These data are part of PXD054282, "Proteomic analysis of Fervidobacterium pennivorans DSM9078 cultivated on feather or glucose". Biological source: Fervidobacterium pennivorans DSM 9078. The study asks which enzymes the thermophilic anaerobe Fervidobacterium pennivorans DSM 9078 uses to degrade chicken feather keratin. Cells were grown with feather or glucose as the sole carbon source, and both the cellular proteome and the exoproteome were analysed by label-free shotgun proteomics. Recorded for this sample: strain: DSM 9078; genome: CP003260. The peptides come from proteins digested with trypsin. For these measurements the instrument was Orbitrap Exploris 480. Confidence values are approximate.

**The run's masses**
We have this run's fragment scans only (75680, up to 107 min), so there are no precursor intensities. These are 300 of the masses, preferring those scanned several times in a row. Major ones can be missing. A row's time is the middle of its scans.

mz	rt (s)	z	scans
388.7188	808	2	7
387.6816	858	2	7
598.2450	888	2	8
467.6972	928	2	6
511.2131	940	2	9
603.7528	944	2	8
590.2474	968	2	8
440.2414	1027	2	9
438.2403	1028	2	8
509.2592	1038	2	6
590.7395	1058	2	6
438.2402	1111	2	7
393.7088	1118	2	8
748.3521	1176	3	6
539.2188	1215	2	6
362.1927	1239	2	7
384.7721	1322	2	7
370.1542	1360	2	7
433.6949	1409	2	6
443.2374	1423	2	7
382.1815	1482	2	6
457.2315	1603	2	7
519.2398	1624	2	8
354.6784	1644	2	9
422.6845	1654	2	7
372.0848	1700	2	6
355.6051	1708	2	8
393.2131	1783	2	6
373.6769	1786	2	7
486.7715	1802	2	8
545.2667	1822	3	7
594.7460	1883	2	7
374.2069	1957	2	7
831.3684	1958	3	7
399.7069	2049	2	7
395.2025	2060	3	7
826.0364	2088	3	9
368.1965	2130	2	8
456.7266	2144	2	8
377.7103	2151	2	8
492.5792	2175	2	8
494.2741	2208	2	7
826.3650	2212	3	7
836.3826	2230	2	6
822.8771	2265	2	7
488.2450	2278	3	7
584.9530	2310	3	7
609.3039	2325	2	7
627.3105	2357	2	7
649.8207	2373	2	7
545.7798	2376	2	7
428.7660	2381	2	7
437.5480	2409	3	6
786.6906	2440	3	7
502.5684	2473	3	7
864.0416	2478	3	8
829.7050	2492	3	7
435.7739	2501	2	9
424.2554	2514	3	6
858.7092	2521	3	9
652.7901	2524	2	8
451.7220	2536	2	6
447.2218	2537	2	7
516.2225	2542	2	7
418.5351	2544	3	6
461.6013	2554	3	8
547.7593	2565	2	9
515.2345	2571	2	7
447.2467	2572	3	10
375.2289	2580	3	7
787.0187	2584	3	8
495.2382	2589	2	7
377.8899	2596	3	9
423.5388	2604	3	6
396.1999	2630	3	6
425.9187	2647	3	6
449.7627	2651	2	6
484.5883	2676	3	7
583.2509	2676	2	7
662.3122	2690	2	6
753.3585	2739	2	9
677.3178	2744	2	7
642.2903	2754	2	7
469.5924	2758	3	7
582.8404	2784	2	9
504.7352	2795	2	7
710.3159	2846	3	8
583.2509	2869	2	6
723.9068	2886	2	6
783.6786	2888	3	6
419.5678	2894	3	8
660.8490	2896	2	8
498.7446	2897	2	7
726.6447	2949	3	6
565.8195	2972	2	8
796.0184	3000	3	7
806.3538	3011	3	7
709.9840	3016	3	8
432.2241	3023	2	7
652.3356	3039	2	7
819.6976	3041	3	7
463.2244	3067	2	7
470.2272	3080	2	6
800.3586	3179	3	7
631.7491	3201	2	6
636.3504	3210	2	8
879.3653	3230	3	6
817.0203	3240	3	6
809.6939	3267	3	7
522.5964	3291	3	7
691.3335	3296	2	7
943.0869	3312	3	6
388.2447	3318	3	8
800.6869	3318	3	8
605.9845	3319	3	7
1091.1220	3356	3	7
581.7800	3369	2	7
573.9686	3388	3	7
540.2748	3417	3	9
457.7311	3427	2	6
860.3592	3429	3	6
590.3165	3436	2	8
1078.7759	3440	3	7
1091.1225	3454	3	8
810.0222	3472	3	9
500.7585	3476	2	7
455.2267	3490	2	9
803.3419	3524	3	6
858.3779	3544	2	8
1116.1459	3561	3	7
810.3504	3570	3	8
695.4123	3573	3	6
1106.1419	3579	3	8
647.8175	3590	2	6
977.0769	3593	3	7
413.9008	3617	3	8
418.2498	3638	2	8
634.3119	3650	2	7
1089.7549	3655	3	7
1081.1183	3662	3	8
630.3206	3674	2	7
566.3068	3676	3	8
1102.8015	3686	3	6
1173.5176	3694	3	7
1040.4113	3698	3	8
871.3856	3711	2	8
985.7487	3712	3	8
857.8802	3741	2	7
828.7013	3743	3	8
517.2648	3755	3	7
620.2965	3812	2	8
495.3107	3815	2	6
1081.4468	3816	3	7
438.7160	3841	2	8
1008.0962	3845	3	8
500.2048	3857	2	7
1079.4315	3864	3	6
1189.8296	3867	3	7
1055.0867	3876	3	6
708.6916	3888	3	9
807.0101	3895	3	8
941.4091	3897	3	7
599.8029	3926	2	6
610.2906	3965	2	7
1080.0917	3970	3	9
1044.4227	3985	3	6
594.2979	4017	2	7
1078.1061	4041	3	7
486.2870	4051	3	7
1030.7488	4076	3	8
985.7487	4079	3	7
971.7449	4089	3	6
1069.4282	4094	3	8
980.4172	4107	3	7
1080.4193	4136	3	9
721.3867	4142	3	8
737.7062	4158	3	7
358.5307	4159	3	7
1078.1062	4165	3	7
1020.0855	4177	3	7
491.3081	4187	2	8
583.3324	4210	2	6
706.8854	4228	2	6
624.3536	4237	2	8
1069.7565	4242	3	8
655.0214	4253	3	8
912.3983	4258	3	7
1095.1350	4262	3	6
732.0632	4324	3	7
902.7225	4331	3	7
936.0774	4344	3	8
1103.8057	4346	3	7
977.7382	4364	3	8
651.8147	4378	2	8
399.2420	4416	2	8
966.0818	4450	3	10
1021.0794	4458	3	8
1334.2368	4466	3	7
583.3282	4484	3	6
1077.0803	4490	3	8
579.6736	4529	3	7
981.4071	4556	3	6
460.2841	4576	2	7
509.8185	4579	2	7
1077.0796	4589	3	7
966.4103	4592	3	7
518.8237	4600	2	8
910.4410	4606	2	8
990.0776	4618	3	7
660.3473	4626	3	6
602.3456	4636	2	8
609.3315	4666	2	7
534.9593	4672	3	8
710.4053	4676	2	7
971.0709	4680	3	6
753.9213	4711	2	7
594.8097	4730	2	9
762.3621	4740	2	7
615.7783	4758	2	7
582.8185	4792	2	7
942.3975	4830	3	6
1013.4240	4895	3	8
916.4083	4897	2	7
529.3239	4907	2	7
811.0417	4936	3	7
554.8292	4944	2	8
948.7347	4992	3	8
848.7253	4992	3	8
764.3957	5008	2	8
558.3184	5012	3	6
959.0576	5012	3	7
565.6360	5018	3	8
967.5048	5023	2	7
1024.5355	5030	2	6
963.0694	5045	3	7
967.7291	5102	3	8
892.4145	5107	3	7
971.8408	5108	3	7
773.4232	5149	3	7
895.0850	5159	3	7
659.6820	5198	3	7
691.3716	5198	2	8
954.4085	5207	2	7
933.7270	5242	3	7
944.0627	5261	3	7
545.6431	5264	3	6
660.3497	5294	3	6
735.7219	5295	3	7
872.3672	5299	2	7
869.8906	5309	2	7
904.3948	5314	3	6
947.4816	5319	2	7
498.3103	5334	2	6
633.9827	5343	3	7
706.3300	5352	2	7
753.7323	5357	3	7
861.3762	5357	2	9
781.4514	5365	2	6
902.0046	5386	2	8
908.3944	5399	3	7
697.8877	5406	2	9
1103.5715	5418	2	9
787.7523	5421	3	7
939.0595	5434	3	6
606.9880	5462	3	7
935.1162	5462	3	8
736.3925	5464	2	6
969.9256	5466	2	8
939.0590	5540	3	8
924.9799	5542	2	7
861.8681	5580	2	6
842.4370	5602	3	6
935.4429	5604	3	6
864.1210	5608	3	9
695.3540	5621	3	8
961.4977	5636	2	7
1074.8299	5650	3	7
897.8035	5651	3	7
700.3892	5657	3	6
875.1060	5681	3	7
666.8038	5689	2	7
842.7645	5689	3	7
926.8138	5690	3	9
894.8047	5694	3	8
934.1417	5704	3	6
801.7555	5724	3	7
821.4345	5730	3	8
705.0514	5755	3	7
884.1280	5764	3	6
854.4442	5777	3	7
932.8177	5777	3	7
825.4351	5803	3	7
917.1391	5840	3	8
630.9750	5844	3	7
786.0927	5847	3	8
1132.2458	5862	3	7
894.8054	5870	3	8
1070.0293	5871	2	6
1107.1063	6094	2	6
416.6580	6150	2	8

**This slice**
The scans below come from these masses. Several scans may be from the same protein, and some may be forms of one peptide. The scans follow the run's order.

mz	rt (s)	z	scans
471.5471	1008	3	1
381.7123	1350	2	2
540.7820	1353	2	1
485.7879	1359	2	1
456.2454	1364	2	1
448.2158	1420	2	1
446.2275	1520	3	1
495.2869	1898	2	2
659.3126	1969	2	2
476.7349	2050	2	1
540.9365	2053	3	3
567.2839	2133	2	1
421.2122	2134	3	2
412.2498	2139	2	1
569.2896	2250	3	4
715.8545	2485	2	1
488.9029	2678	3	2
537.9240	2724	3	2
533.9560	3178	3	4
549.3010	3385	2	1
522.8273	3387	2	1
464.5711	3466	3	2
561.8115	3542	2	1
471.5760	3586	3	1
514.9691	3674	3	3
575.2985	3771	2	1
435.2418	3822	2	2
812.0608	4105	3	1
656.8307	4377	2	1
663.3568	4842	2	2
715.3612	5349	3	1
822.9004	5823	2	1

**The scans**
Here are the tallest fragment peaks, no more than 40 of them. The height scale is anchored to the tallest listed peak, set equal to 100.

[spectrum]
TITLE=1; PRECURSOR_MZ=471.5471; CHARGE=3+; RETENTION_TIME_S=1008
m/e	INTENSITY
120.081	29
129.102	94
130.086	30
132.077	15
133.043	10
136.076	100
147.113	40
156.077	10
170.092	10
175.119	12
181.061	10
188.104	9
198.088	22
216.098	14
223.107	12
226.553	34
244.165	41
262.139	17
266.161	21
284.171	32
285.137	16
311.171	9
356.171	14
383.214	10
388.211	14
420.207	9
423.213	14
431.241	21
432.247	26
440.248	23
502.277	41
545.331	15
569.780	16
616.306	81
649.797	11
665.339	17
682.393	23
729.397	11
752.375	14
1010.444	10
Proposed sequence: NC[Carbamidomethyl]KEESYAFHK
ID confidence: 99%
From: Diguanylate cyclase (GGDEF) domain-containing protein (Ferpe_0785, H9UBK9)
Explained peaks: 147.113: y1, 284.171: y2, 431.241: y3, 502.277: y4, 665.339: y5, 752.375: y6, 569.780: y9 2+, 649.797: y10 2+, 129.102: y1-H2O, 130.086: y1-NH3, 266.161: y2-H2O, 356.171: AFH internal, 120.081: immonium F, 133.043: immonium C(cam), 136.076: immonium Y

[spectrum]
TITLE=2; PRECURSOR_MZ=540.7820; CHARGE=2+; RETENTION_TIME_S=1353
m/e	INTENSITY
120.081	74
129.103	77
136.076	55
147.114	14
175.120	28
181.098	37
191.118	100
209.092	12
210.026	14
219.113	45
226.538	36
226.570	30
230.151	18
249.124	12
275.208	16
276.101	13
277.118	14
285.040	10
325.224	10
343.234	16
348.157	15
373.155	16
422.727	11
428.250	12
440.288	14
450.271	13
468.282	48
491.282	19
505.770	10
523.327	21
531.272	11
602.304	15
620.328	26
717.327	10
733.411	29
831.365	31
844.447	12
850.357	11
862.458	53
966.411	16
Proposed sequence: AFEIESEKK
ID confidence: 99%
From: Diguanylate cyclase (GGDEF) domain-containing protein (Ferpe_0785, H9UBK9)
Explained peaks: 147.114: y1, 275.208: y2, 491.282: y4, 620.328: y5, 733.411: y6, 862.458: y7, 219.113: b2, 348.157: b3, 129.103: y1-H2O, 844.447: y7-H2O, 422.727: y7-H2O 2+, 191.118: a2, 249.124: FE-CO internal, 277.118: FE internal, 120.081: immonium F

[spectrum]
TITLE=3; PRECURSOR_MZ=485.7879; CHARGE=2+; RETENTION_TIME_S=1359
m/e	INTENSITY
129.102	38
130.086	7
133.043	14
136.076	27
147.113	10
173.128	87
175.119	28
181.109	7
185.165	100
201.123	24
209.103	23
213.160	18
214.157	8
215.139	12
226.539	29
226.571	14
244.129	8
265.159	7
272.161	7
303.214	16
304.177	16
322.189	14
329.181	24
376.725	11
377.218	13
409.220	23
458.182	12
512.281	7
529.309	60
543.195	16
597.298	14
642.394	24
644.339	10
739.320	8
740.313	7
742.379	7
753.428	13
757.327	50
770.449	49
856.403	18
Proposed sequence: SIQLPEKR
ID confidence: 99%
From: Diguanylate cyclase (GGDEF) domain-containing protein (Ferpe_0785, H9UBK9)
Explained peaks: 175.119: y1, 303.214: y2, 529.309: y4, 265.159: y4 2+, 642.394: y5, 770.449: y6, 201.123: b2, 329.181: b3, 512.281: y4-NH3, 753.428: y6-NH3, 376.725: y6-H2O 2+, 377.218: y6-NH3 2+, 173.128: a2

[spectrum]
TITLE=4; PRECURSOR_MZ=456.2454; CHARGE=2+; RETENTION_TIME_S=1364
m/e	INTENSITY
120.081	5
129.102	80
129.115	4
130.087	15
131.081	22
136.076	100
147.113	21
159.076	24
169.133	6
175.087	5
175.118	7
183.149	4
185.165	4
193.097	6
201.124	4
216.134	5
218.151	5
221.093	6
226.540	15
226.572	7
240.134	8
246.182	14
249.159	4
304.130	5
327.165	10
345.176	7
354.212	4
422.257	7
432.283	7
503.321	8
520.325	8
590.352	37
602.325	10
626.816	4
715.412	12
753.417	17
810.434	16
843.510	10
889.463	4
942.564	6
Proposed sequence: TGYSASVVK
ID confidence: 99%
From: Hydroxylamine reductase (hcp, H9UDV4)
Explained peaks: 147.113: y1, 246.182: y2, 432.283: y4, 503.321: y5, 590.352: y6, 753.417: y7, 810.434: y8, 159.076: b2, 129.102: y1-H2O, 130.087: y1-NH3, 304.130: b3-H2O, 131.081: a2, 193.097: GY-CO internal, 221.093: GY internal, 345.176: SASV internal, 136.076: immonium Y

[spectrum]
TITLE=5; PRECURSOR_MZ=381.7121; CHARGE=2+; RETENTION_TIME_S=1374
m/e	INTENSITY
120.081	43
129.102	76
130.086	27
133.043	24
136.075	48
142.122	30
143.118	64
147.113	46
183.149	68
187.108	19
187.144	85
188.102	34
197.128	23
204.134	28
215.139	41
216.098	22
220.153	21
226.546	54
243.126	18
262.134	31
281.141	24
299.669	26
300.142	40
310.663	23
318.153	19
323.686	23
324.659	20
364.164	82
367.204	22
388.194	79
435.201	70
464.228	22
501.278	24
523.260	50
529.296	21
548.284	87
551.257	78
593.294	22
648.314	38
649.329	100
Proposed sequence: ITLAC[Carbamidomethyl]GK
ID confidence: 99%
From: Hydroxylamine reductase (hcp, H9UDV4)
Explained peaks: 147.113: y1, 204.134: y2, 364.164: y3, 435.201: y4, 548.284: y5, 649.329: y6, 215.139: b2, 129.102: y1-H2O, 130.086: y1-NH3, 187.108: y2-NH3, 197.128: b2-H2O, 187.144: a2, 133.043: immonium C(cam)

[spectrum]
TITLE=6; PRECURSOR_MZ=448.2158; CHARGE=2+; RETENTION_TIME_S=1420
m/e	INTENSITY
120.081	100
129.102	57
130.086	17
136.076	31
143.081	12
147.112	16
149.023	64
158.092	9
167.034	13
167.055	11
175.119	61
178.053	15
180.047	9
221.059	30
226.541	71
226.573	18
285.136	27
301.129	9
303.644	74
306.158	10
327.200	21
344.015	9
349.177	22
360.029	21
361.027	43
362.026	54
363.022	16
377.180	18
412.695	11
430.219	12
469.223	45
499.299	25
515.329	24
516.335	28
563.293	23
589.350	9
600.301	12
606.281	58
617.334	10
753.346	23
Proposed sequence: AAFHYMR
ID confidence: 99%
From: Diguanylate cyclase (GGDEF) domain-containing protein (Ferpe_0785, H9UBK9)
Explained peaks: 175.119: y1, 306.158: y2, 469.223: y3, 606.281: y4, 303.644: y4 2+, 753.346: y5, 377.180: y5 2+, 412.695: y6 2+, 143.081: b2, 158.092: y1-NH3, 120.081: immonium F, 136.076: immonium Y

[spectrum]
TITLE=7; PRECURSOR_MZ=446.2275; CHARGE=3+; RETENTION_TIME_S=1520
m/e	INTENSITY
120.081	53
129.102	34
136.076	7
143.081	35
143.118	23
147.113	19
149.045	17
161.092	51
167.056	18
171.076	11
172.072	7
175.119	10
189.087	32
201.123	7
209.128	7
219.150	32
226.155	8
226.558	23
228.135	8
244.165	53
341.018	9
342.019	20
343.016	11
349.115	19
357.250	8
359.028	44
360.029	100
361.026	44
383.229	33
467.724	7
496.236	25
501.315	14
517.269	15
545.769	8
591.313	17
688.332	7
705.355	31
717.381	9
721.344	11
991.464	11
Proposed sequence: FVVGGC[Carbamidomethyl]DTPTKR
ID confidence: 95%
From: Hydroxylamine reductase (hcp, H9UDV4)
Explained peaks: 175.119: y1, 501.315: y4, 467.724: y8 2+, 991.464: y9, 496.236: y9 2+, 545.769: y10 2+, 219.150: a2, 120.081: immonium F

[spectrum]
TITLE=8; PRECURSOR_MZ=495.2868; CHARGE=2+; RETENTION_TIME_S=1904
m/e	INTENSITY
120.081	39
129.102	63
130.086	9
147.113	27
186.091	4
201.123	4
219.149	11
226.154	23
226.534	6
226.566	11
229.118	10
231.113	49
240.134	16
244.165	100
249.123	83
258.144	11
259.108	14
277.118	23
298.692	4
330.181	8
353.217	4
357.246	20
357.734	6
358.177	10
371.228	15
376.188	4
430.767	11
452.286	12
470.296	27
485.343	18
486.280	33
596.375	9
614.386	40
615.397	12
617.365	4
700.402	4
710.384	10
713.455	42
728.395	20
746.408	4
Proposed sequence: EFVEKLPK
ID confidence: 99%
From: Hydroxylamine reductase (hcp, H9UDV4)
Explained peaks: 147.113: y1, 244.165: y2, 357.246: y3, 485.343: y4, 614.386: y5, 713.455: y6, 430.767: y7 2+, 277.118: b2, 376.188: b3, 746.408: b6, 129.102: y1-H2O, 130.086: y1-NH3, 226.154: y2-H2O, 596.375: y5-H2O, 298.692: y5-H2O 2+, 259.108: b2-H2O, 358.177: b3-H2O, 728.395: b6-H2O, 249.123: a2, 486.280: precursor-H2O 2+, 201.123: VE-CO internal, 229.118: VE internal, 240.134: EK-H2O internal, 258.144: EK internal, 353.217: EKL-H2O internal, 371.228: EKL internal, 470.296: VEKL internal, 120.081: immonium F

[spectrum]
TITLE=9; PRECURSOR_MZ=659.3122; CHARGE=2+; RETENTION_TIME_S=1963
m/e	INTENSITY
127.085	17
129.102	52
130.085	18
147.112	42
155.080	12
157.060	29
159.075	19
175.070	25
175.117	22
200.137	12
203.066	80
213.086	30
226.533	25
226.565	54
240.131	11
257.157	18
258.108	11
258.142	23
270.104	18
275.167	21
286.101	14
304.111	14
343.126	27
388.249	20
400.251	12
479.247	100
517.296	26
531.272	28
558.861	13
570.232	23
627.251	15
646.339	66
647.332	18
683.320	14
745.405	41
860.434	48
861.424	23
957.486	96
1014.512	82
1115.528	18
Proposed sequence: SDTGPDVEEIQK
ID confidence: 99%
From: Diguanylate cyclase (GGDEF) domain-containing protein (Ferpe_0785, H9UBK9)
Explained peaks: 147.112: y1, 275.167: y2, 388.249: y3, 517.296: y4, 646.339: y5, 745.405: y6, 860.434: y7, 957.486: y8, 479.247: y8 2+, 1014.512: y9, 203.066: b2, 304.111: b3, 129.102: y1-H2O, 130.085: y1-NH3, 258.142: y2-NH3, 286.101: b3-H2O, 343.126: b4-H2O, 175.070: a2, 127.085: GP-CO internal, 155.080: GP internal, 159.075: TG internal, 213.086: PD internal, 683.320: PDVEEI internal

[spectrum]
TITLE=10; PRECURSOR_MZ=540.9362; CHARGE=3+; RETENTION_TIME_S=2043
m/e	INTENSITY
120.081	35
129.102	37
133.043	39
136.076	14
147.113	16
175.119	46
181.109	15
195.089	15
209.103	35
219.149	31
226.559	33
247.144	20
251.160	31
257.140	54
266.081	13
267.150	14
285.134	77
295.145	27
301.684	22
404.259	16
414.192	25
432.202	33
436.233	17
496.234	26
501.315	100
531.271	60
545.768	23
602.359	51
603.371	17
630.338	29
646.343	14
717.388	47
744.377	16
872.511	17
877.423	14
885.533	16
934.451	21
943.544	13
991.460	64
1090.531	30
Relative to scan 7, this peptide measures about 284.13 Da heavier. Recurring here: that scan's y1, y4, y9, y9 2+ and y10 2+.
Proposed sequence: HFFVVGGC[Carbamidomethyl]DTPTKR
ID confidence: 99%
From: Hydroxylamine reductase (hcp, H9UDV4)
Explained peaks: 175.119: y1, 404.259: y3, 501.315: y4, 251.160: y4 2+, 602.359: y5, 301.684: y5 2+, 717.388: y6, 877.423: y7, 991.460: y9, 496.234: y9 2+, 1090.531: y10, 545.768: y10 2+, 285.134: b2, 432.202: b3, 531.271: b4, 630.338: b5, 744.377: b7, 414.192: b3-H2O, 257.140: a2, 219.149: FV-CO internal, 247.144: FV internal, 267.150: FF-CO internal, 295.145: FF internal, 120.081: immonium F, 133.043: immonium C(cam)

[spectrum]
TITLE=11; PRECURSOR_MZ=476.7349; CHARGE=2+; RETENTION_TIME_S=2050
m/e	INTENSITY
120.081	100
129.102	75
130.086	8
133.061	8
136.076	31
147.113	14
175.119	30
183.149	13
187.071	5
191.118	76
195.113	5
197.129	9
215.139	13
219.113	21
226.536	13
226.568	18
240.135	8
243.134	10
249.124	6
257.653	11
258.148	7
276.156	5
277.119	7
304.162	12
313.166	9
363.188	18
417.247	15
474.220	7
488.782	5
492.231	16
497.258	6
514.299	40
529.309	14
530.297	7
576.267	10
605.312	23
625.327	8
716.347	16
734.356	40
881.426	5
Compared with scan 2, this peptide measures about 128.09 Da lighter. Recurring here: scan 2's b2 and y1. Shifted by that mass: scan 2's y4 to 363.188 (y3 here), y5 to 492.231 (y4 here), y6 to 605.312 (y5 here), y7 to 734.356 (y6 here).
Proposed sequence: AFEIESEK
ID confidence: 99%
From: Diguanylate cyclase (GGDEF) domain-containing protein (Ferpe_0785, H9UBK9)
Explained peaks: 147.113: y1, 276.156: y2, 363.188: y3, 492.231: y4, 605.312: y5, 734.356: y6, 881.426: y7, 219.113: b2, 129.102: y1-H2O, 130.086: y1-NH3, 258.148: y2-H2O, 474.220: y4-H2O, 716.347: y6-H2O, 191.118: a2, 215.139: EI-CO internal, 243.134: EI internal, 249.124: FE-CO internal, 277.119: FE internal, 120.081: immonium F

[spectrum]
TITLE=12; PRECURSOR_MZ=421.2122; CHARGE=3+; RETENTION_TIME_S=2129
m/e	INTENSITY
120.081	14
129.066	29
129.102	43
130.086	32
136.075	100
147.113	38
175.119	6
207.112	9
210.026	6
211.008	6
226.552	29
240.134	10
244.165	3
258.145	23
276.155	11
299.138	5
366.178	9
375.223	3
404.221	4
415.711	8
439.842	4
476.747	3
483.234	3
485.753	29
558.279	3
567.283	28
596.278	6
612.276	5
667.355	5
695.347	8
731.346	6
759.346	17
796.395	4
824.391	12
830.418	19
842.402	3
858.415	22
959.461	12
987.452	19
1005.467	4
Proposed sequence: GAYYREFVEK
ID confidence: 99%
From: Hydroxylamine reductase (hcp, H9UDV4)
Explained peaks: 147.113: y1, 276.155: y2, 375.223: y3, 404.221: y6 2+, 485.753: y7 2+, 567.283: y8 2+, 129.066: b2, 129.102: y1-H2O, 130.086: y1-NH3, 258.145: y2-H2O, 476.747: y7-H2O 2+, 558.279: y8-H2O 2+, 483.234: YYR internal, 596.278: YREF internal, 612.276: YYRE internal, 120.081: immonium F, 136.075: immonium Y

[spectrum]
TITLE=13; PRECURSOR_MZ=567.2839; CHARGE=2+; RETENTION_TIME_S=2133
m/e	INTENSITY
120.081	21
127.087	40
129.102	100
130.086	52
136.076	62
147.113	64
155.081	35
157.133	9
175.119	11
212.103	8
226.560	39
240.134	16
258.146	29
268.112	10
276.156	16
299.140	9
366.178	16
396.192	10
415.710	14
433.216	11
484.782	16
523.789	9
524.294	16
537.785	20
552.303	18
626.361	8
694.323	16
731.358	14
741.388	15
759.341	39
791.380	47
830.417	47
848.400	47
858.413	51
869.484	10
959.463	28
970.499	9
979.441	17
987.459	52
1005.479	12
Proposed sequence: YYREFVEK
ID confidence: 98%
From: Hydroxylamine reductase (hcp, H9UDV4)
Explained peaks: 147.113: y1, 276.156: y2, 970.499: y7, 759.341: b5, 858.413: b6, 987.459: b7, 129.102: y1-H2O, 130.086: y1-NH3, 258.146: y2-H2O, 299.140: a2, 830.417: a6, 959.463: a7, 433.216: REF internal, 120.081: immonium F, 136.076: immonium Y

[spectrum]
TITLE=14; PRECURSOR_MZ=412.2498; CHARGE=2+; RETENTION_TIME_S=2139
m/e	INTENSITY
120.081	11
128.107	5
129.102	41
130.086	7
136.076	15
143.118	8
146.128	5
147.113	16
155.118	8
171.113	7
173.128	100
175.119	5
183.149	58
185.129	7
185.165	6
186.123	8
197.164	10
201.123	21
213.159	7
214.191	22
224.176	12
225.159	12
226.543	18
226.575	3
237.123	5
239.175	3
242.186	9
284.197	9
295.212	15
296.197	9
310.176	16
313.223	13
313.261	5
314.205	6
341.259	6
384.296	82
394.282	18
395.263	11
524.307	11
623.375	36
Proposed sequence: TVVLTYK
ID confidence: 55%
From: Diguanylate cyclase (GGDEF) domain-containing protein (Ferpe_0785, H9UBK9), if the peptide is right
Explained peaks: 147.113: y1, 310.176: y2, 524.307: y4, 623.375: y5, 201.123: b2, 129.102: y1-H2O, 130.086: y1-NH3, 395.263: b4-H2O, 173.128: a2, 296.197: VLT-H2O internal, 314.205: VLT internal, 136.076: immonium Y

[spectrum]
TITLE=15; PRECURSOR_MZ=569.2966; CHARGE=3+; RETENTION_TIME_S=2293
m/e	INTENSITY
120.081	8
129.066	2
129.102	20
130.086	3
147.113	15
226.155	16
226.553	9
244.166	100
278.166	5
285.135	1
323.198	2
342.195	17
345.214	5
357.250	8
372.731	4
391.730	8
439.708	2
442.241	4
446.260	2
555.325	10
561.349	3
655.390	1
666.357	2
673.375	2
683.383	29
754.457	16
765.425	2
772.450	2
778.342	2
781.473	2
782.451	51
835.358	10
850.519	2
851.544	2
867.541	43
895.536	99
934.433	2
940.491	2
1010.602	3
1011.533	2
Proposed sequence: IKHFFVVGGC[Carbamidomethyl]DTPTK
ID confidence: 85%
From: Hydroxylamine reductase (hcp, H9UDV4)
Explained peaks: 147.113: y1, 345.214: y3, 446.260: y4, 778.342: y7, 835.358: y8, 934.433: y9, 673.375: b5, 772.450: b6, 129.102: y1-H2O, 130.086: y1-NH3, 120.081: immonium F
Likely interfering peptide: RGEVIQVLPK/2 at m/z 569.85, with 244.166: y2, 357.250: y3, 442.241: b4, 555.325: b5, 683.383: b6, 782.451: b7, 895.536: b8

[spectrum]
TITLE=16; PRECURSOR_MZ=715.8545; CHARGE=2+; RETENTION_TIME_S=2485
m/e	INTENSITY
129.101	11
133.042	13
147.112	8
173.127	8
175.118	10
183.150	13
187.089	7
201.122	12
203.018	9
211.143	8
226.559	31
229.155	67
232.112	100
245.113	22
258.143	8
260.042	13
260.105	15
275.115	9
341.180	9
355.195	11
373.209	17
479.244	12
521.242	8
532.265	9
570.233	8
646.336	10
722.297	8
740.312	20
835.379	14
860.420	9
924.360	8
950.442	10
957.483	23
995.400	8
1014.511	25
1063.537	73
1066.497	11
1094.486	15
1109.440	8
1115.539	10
Relative to scan 9, the neutral mass is about 113.08 Da heavier. The peaks in common include that scan's y1, y5, y7, y8, y8 2+ and y9.
Proposed sequence: LSDTGPDVEEIQK
ID confidence: 99%
From: Diguanylate cyclase (GGDEF) domain-containing protein (Ferpe_0785, H9UBK9)
Explained peaks: 147.112: y1, 646.336: y5, 373.209: y6 2+, 860.420: y7, 957.483: y8, 479.244: y8 2+, 1014.511: y9, 1115.539: y10, 201.122: b2, 129.101: y1-H2O, 258.143: y2-NH3, 173.127: a2, 570.233: PDVEE internal

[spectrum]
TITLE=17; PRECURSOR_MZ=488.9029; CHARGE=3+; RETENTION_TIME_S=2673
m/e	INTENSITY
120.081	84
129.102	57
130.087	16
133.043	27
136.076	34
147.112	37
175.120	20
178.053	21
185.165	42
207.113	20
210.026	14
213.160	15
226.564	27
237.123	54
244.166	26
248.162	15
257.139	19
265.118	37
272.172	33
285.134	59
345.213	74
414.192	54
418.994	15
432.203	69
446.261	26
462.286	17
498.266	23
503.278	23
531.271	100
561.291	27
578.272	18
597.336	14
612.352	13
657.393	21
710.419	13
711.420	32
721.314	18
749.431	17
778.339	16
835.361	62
Compared with scan 10, the neutral mass is about 156.10 Da lighter. The peaks in common include scan 10's b2, b3 and b4. Shifted by that mass: scan 10's y3 to 248.162 (y2 here), y4 to 345.213 (y3 here), y5 to 446.261 (y4 here), y6 to 561.291 (y5 here), y7 to 721.314 (y6 here).
Proposed sequence: HFFVVGGC[Carbamidomethyl]DTPTK
ID confidence: 99%
From: Hydroxylamine reductase (hcp, H9UDV4)
Explained peaks: 147.112: y1, 248.162: y2, 345.213: y3, 446.261: y4, 561.291: y5, 721.314: y6, 778.339: y7, 835.361: y8, 285.134: b2, 432.203: b3, 531.271: b4, 129.102: y1-H2O, 130.087: y1-NH3, 414.192: b3-H2O, 257.139: a2, 503.278: a4, 120.081: immonium F, 133.043: immonium C(cam)

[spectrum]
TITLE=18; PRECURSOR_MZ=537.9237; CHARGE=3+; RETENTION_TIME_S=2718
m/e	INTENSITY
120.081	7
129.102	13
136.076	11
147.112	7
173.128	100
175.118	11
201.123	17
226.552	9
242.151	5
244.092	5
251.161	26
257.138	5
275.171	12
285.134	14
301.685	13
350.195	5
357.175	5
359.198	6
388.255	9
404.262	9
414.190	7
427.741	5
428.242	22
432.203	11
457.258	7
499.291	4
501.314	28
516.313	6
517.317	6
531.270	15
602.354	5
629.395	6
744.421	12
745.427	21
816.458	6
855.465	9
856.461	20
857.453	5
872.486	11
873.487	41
Against scan 10, this peptide measures about 9.04 Da lighter. The peaks in common include that scan's b2, b3, b4, y1, y3, y4, y4 2+ and y5 2+.
Proposed sequence: HFFVVGGC[Trioxidation]DTPTKR
ID confidence: 85%
From: Hydroxylamine reductase (hcp, H9UDV4)
Explained peaks: 175.118: y1, 404.262: y3, 501.314: y4, 251.161: y4 2+, 301.685: y5 2+, 359.198: y6 2+, 285.134: b2, 432.203: b3, 531.270: b4, 350.195: y6-H2O 2+, 414.190: b3-H2O, 257.138: a2, 120.081: immonium F

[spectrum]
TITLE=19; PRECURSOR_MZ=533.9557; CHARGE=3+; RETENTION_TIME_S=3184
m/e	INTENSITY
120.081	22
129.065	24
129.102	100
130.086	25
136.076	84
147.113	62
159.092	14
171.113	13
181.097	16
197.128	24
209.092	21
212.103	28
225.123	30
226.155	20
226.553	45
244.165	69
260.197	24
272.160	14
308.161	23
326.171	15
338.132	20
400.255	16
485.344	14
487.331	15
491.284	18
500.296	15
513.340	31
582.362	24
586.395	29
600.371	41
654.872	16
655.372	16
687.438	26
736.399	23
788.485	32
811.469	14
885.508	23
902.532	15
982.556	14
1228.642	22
Compared with scan 12, this peptide measures about 338.23 Da heavier. Recurring here: scan 12's b2 and y1. Moved by the same mass, divided by the ion's charge: scan 12's y7 2+ to 654.872 (y10 2+ here), y8 2+ to 736.399 (y11 2+ here).
Proposed sequence: GAYYREFVEKLPK
ID confidence: 90%
From: Hydroxylamine reductase (hcp, H9UDV4)
Explained peaks: 147.113: y1, 244.165: y2, 485.344: y4, 654.872: y10 2+, 736.399: y11 2+, 129.065: b2, 129.102: y1-H2O, 130.086: y1-NH3, 226.155: y2-H2O, 120.081: immonium F, 136.076: immonium Y, 655.372: y10 2+ isotope
Likely interfering peptide: KLSAISPNTTVNIIK/3 at m/z 533.65, with 260.197: y2, 400.255: b4, 513.340: b5, 586.395: y5, 600.371: b6, 687.438: y6, 788.485: y7, 811.469: b8, 902.532: y8

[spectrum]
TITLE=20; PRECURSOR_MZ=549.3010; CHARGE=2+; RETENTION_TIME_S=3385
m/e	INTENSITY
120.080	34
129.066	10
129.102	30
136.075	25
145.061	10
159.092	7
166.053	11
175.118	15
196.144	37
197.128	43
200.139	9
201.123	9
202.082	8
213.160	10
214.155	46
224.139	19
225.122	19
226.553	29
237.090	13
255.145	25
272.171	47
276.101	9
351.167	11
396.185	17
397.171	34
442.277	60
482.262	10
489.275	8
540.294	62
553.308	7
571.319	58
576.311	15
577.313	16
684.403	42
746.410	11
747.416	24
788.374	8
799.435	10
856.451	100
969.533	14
Proposed sequence: QLGDIEGIPR
ID confidence: 99%
From: Hydroxylamine reductase (hcp, H9UDV4)
Explained peaks: 175.118: y1, 272.171: y2, 442.277: y4, 571.319: y5, 684.403: y6, 799.435: y7, 856.451: y8, 969.533: y9, 255.145: y2-NH3, 553.308: y5-H2O, 224.139: b2-H2O, 225.122: b2-NH3, 396.185: b4-H2O, 397.171: b4-NH3, 214.155: a2, 540.294: precursor-H2O 2+

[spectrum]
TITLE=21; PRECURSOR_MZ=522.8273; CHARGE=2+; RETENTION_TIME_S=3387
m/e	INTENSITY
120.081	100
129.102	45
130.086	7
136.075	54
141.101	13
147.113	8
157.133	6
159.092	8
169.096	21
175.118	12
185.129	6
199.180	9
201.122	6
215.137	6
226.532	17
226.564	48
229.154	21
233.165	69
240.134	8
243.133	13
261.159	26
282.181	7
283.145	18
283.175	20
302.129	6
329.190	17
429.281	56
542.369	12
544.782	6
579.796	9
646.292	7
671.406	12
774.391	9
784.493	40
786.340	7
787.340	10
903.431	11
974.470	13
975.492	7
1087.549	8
Proposed sequence: FIIEIPGKK
ID confidence: 99%
From: Diguanylate cyclase (GGDEF) domain-containing protein (Ferpe_0785, H9UBK9)
Explained peaks: 147.113: y1, 429.281: y4, 542.369: y5, 671.406: y6, 784.493: y7, 261.159: b2, 129.102: y1-H2O, 130.086: y1-NH3, 233.165: a2, 215.137: IE-CO internal, 243.133: IE internal, 283.175: PGK internal, 120.081: immonium F

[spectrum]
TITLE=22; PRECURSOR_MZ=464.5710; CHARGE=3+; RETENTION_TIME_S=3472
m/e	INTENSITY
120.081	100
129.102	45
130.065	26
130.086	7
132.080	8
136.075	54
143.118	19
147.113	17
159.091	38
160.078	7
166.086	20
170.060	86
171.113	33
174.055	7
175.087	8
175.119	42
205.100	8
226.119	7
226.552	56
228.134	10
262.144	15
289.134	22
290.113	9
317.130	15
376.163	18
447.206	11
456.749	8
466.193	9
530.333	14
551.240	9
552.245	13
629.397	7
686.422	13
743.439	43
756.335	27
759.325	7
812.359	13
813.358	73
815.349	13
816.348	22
Proposed sequence: no confident match

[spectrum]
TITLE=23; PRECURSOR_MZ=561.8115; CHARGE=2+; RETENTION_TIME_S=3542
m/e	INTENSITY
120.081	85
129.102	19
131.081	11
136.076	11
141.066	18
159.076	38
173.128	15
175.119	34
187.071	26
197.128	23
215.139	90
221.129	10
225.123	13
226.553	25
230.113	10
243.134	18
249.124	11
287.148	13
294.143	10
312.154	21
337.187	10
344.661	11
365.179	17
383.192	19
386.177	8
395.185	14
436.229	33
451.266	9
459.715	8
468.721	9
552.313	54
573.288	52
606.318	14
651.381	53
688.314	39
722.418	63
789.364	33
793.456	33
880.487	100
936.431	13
Proposed sequence: ELSAAVTYLR
ID confidence: 99%
From: Diguanylate cyclase (GGDEF) domain-containing protein (Ferpe_0785, H9UBK9)
Explained peaks: 175.119: y1, 451.266: y3, 552.313: y4, 651.381: y5, 722.418: y6, 793.456: y7, 880.487: y8, 243.134: b2, 225.123: b2-H2O, 312.154: b3-H2O, 383.192: b4-H2O, 215.139: a2, 131.081: SA-CO internal, 141.066: SA-H2O internal, 159.076: SA internal, 230.113: SAA internal, 136.076: immonium Y

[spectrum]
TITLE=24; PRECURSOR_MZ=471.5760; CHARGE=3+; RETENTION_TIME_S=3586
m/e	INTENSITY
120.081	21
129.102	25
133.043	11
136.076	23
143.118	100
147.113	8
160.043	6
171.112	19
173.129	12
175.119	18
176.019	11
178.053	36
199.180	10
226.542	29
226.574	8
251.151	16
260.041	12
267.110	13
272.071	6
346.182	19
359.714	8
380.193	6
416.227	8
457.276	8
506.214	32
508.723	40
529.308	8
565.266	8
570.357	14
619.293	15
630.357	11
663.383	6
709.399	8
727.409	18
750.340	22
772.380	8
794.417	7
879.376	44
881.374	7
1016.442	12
Proposed sequence: GLILHEMLC[Carbamidomethyl]GNR
ID confidence: 99%
From: Diguanylate cyclase (GGDEF) domain-containing protein (Ferpe_0785, H9UBK9)
Explained peaks: 175.119: y1, 346.182: y3, 506.214: y4, 619.293: y5, 750.340: y6, 879.376: y7, 1016.442: y8, 508.723: y8 2+, 565.266: y9 2+, 171.112: b2, 663.383: b6, 794.417: b7, 143.118: a2, 251.151: LH internal, 267.110: HE internal, 380.193: LHE internal, 133.043: immonium C(cam)
Likely interfering peptide: KGGTLILPTLSGPR/3 at m/z 470.62, with 416.227: y4, 457.276: b5, 529.308: y5, 570.357: b6, 630.357: y6, 727.409: y7

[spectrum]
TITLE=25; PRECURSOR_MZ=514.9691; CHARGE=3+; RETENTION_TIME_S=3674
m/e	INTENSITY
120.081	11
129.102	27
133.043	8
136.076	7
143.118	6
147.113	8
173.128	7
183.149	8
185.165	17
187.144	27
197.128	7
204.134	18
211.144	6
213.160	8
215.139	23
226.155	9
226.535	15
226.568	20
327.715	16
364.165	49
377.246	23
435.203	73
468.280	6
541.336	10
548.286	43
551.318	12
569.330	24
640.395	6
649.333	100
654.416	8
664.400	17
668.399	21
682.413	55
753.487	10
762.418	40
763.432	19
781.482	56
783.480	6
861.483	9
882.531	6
Relative to scan 5, this peptide measures about 780.48 Da heavier. Shared peaks include scan 5's y1, y2, y3, y4, y5 and y6.
Proposed sequence: LPKETIVITLAC[Carbamidomethyl]GK
ID confidence: 99%
From: Hydroxylamine reductase (hcp, H9UDV4)
Explained peaks: 147.113: y1, 204.134: y2, 364.165: y3, 435.203: y4, 548.286: y5, 649.333: y6, 762.418: y7, 861.483: y8, 211.144: b2, 468.280: b4, 569.330: b5, 682.413: b6, 781.482: b7, 129.102: y1-H2O, 551.318: b5-H2O, 664.400: b6-H2O, 183.149: a2, 541.336: a5, 654.416: a6, 753.487: a7, 185.165: IV-CO internal, 187.144: TI-CO internal, 197.128: TI-H2O internal, 213.160: IV internal, 215.139: TI internal, 226.155: PK internal, 668.399: PKETIV internal, 133.043: immonium C(cam)

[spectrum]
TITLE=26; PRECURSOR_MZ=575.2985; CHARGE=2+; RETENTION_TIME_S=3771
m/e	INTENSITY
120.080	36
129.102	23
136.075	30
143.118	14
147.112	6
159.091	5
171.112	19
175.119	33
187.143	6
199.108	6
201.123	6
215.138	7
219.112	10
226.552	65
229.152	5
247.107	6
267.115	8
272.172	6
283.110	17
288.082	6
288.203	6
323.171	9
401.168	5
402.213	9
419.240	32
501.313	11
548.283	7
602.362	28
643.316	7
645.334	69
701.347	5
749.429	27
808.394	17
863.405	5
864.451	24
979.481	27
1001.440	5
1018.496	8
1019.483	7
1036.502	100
Proposed sequence: IGDDFTNVIR
ID confidence: 80%
Other candidates: IGDDFTNVLR [15%]
From: Diguanylate cyclase (GGDEF) domain-containing protein (Ferpe_0785, H9UBK9)
Explained peaks (first sequence): 175.119: y1, 288.203: y2, 501.313: y4, 602.362: y5, 749.429: y6, 864.451: y7, 979.481: y8, 1036.502: y9, 171.112: b2, 401.168: b4, 1018.496: y9-H2O, 1019.483: y9-NH3, 143.118: a2, 288.082: GDD internal, 120.080: immonium F

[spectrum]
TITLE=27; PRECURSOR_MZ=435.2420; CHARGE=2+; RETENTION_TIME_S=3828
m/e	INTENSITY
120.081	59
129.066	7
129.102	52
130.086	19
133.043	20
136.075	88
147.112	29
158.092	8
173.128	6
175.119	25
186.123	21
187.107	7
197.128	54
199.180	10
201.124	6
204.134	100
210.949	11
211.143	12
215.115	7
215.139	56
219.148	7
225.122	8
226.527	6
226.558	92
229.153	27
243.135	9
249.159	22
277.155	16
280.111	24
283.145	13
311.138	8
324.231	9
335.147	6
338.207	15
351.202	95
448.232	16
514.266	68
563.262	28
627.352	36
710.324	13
Proposed sequence: ELLYFGK
ID confidence: 99%
From: Diguanylate cyclase (GGDEF) domain-containing protein (Ferpe_0785, H9UBK9)
Explained peaks: 147.112: y1, 204.134: y2, 351.202: y3, 514.266: y4, 627.352: y5, 243.135: b2, 129.102: y1-H2O, 130.086: y1-NH3, 186.123: y2-H2O, 187.107: y2-NH3, 225.122: b2-H2O, 338.207: b3-H2O, 215.139: a2, 249.159: LY-CO internal, 277.155: LY internal, 283.145: YF-CO internal, 311.138: YF internal, 120.081: immonium F, 136.075: immonium Y

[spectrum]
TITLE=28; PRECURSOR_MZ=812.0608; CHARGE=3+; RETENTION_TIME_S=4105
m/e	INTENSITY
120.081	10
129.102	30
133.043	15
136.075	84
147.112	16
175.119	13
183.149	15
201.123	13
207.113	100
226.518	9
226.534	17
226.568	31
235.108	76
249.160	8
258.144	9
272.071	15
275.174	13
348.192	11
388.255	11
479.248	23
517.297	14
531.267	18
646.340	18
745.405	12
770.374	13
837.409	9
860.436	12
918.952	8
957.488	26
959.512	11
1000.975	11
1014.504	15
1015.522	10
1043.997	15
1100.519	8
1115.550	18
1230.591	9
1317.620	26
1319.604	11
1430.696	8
Relative to scan 16, the neutral mass is about 1003.47 Da heavier. Recurring here: that scan's y1, y5, y7, y8, y8 2+, y9 and y10.
Proposed sequence: AYLSYYDKLSDTGPDVEEIQK
ID confidence: 99%
From: Diguanylate cyclase (GGDEF) domain-containing protein (Ferpe_0785, H9UBK9)
Explained peaks: 147.112: y1, 275.174: y2, 388.255: y3, 517.297: y4, 646.340: y5, 745.405: y6, 860.436: y7, 957.488: y8, 479.248: y8 2+, 1014.504: y9, 1115.550: y10, 1230.591: y11, 1317.620: y12, 1430.696: y13, 837.409: y15 2+, 918.952: y16 2+, 1043.997: y18 2+, 1100.519: y19 2+, 235.108: b2, 348.192: b3, 1319.604: b11, 129.102: y1-H2O, 258.144: y2-NH3, 207.113: a2, 201.123: LS internal, 136.075: immonium Y

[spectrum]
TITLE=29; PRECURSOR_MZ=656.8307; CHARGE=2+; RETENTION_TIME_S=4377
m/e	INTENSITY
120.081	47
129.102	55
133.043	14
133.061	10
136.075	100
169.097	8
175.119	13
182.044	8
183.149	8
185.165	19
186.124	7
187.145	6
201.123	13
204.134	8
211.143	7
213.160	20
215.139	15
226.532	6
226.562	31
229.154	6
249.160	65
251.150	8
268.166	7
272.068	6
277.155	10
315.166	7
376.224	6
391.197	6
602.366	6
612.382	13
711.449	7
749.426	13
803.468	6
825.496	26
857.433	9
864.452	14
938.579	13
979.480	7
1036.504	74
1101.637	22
Proposed sequence: YIGDDFTNVIR
ID confidence: 80%
Other candidates: YIGDDFTNVLR [15%]
From: Diguanylate cyclase (GGDEF) domain-containing protein (Ferpe_0785, H9UBK9)
Explained peaks (first sequence): 175.119: y1, 602.366: y5, 749.426: y6, 864.452: y7, 979.480: y8, 1036.504: y9, 277.155: b2, 249.160: a2, 185.165: VI-CO internal, 213.160: VI internal, 315.166: TNV internal, 120.081: immonium F, 136.075: immonium Y

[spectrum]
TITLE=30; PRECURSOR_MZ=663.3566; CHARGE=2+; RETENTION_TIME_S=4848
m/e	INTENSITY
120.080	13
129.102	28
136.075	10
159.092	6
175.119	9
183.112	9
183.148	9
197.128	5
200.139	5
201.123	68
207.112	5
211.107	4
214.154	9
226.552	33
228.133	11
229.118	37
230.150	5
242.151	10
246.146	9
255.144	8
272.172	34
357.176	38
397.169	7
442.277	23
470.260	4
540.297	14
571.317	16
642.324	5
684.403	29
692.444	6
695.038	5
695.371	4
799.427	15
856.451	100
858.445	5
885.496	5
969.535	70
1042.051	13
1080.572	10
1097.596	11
Compared with scan 20, the neutral mass is about 228.11 Da heavier. The peaks in common include that scan's y1, y2, y4, y5, y6, y7, y8 and y9.
Proposed sequence: DLQLGDIEGIPR
ID confidence: 99%
From: Hydroxylamine reductase (hcp, H9UDV4)
Explained peaks: 175.119: y1, 272.172: y2, 442.277: y4, 571.317: y5, 684.403: y6, 799.427: y7, 856.451: y8, 969.535: y9, 1097.596: y10, 229.118: b2, 357.176: b3, 470.260: b4, 255.144: y2-NH3, 1080.572: y10-NH3, 540.297: y10-H2O 2+, 211.107: b2-H2O, 201.123: a2, 214.154: LQ-CO internal, 242.151: LQ internal

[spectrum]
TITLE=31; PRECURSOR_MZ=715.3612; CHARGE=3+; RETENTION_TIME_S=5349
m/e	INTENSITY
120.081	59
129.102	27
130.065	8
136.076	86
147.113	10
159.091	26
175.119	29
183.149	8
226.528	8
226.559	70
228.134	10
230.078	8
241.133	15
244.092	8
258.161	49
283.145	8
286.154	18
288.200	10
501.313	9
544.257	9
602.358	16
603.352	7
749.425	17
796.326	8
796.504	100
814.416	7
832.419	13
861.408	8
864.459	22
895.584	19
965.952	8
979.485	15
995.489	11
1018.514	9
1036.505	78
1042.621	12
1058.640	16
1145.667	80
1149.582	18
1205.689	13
Proposed sequence: EKNEAIFYIGDDFTNVIR
ID confidence: 80%
Other candidates: EKNEAIFYIGDDFTNVLR [15%]
From: Diguanylate cyclase (GGDEF) domain-containing protein (Ferpe_0785, H9UBK9)
Explained peaks (first sequence): 175.119: y1, 288.200: y2, 501.313: y4, 602.358: y5, 749.425: y6, 864.459: y7, 979.485: y8, 1036.505: y9, 1149.582: y10, 832.419: b7, 995.489: b8, 1018.514: y9-H2O, 814.416: b7-H2O, 244.092: NE internal, 120.081: immonium F, 136.076: immonium Y

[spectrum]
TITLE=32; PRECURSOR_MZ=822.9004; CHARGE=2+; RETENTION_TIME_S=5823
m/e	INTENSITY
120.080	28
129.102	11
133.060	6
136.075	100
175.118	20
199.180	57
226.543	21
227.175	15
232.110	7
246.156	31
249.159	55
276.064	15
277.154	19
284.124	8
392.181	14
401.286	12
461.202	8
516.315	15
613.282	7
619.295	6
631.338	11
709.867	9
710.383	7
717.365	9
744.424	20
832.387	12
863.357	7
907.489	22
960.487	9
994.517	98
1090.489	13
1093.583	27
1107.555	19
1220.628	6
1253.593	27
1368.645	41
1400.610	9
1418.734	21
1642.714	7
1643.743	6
Proposed sequence: YLDC[Carbamidomethyl]VSYIDDILR
ID confidence: 99%
From: Diguanylate cyclase (GGDEF) domain-containing protein (Ferpe_0785, H9UBK9)
Explained peaks: 175.118: y1, 401.286: y3, 516.315: y4, 631.338: y5, 744.424: y6, 907.489: y7, 994.517: y8, 1093.583: y9, 1368.645: y11, 277.154: b2, 392.181: b3, 249.159: a2, 199.180: IL-CO internal, 227.175: IL internal, 276.064: DC[Carbamidomethyl] internal, 136.075: immonium Y

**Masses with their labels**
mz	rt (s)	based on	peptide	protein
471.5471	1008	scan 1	NC[Carbamidomethyl]KEESYAFHK	Diguanylate cyclase (GGDEF) domain-containing protein (H9UBK9)
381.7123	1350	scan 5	ITLAC[Carbamidomethyl]GK	hcp
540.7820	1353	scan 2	AFEIESEKK	Diguanylate cyclase (GGDEF) domain-containing protein (H9UBK9)
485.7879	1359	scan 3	SIQLPEKR	Diguanylate cyclase (GGDEF) domain-containing protein (H9UBK9)
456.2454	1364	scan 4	TGYSASVVK	hcp
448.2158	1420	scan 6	AAFHYMR	Diguanylate cyclase (GGDEF) domain-containing protein (H9UBK9)
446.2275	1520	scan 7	FVVGGC[Carbamidomethyl]DTPTKR	hcp
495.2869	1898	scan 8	EFVEKLPK	hcp
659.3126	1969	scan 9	SDTGPDVEEIQK	Diguanylate cyclase (GGDEF) domain-containing protein (H9UBK9)
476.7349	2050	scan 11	AFEIESEK	Diguanylate cyclase (GGDEF) domain-containing protein (H9UBK9)
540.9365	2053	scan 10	HFFVVGGC[Carbamidomethyl]DTPTKR	hcp
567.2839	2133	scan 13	YYREFVEK	hcp
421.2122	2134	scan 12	GAYYREFVEK	hcp
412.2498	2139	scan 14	TVVLTYK (uncertain)	Diguanylate cyclase (GGDEF) domain-containing protein (H9UBK9), if the peptide is right
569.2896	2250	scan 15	IKHFFVVGGC[Carbamidomethyl]DTPTK	hcp
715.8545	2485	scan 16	LSDTGPDVEEIQK	Diguanylate cyclase (GGDEF) domain-containing protein (H9UBK9)
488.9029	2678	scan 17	HFFVVGGC[Carbamidomethyl]DTPTK	hcp
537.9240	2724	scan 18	HFFVVGGC[Trioxidation]DTPTKR	hcp
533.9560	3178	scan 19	GAYYREFVEKLPK	hcp
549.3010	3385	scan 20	QLGDIEGIPR	hcp
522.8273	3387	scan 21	FIIEIPGKK	Diguanylate cyclase (GGDEF) domain-containing protein (H9UBK9)
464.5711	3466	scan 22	unknown	-
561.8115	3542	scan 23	ELSAAVTYLR	Diguanylate cyclase (GGDEF) domain-containing protein (H9UBK9)
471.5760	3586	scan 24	GLILHEMLC[Carbamidomethyl]GNR	Diguanylate cyclase (GGDEF) domain-containing protein (H9UBK9)
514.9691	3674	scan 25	LPKETIVITLAC[Carbamidomethyl]GK	hcp
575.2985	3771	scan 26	IGDDFTNVIR (I or L uncertain)	Diguanylate cyclase (GGDEF) domain-containing protein (H9UBK9)
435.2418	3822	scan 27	ELLYFGK	Diguanylate cyclase (GGDEF) domain-containing protein (H9UBK9)
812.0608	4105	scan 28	AYLSYYDKLSDTGPDVEEIQK	Diguanylate cyclase (GGDEF) domain-containing protein (H9UBK9)
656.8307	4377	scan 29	YIGDDFTNVIR (I or L uncertain)	Diguanylate cyclase (GGDEF) domain-containing protein (H9UBK9)
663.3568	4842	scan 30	DLQLGDIEGIPR	hcp
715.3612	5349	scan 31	EKNEAIFYIGDDFTNVIR (I or L uncertain)	Diguanylate cyclase (GGDEF) domain-containing protein (H9UBK9)
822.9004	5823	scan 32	YLDC[Carbamidomethyl]VSYIDDILR	Diguanylate cyclase (GGDEF) domain-containing protein (H9UBK9)

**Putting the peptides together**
- Scans 1, 2, 3, 6, 9, 11, 16, 21, 23, 24, 26, 27, 28, 29, 31 and 32: 16 peptides of Diguanylate cyclase (GGDEF) domain-containing protein (Ferpe_0785, H9UBK9). These scans cover residues 242-259, 346-354, 458-464, 468-477, 507-517, 534-541, 557-569, 588-608, 706-712, 763-771 and 779-790 of its 1226 residues. Scan 14 may belong here too.
- Scans 4, 5, 7, 8, 10, 12, 13, 15, 17, 18, 19, 20, 25 and 30: 13 peptides of Hydroxylamine reductase (hcp, H9UDV4). These scans cover residues 256-264, 279-318 and 323-334 of its 433 residues.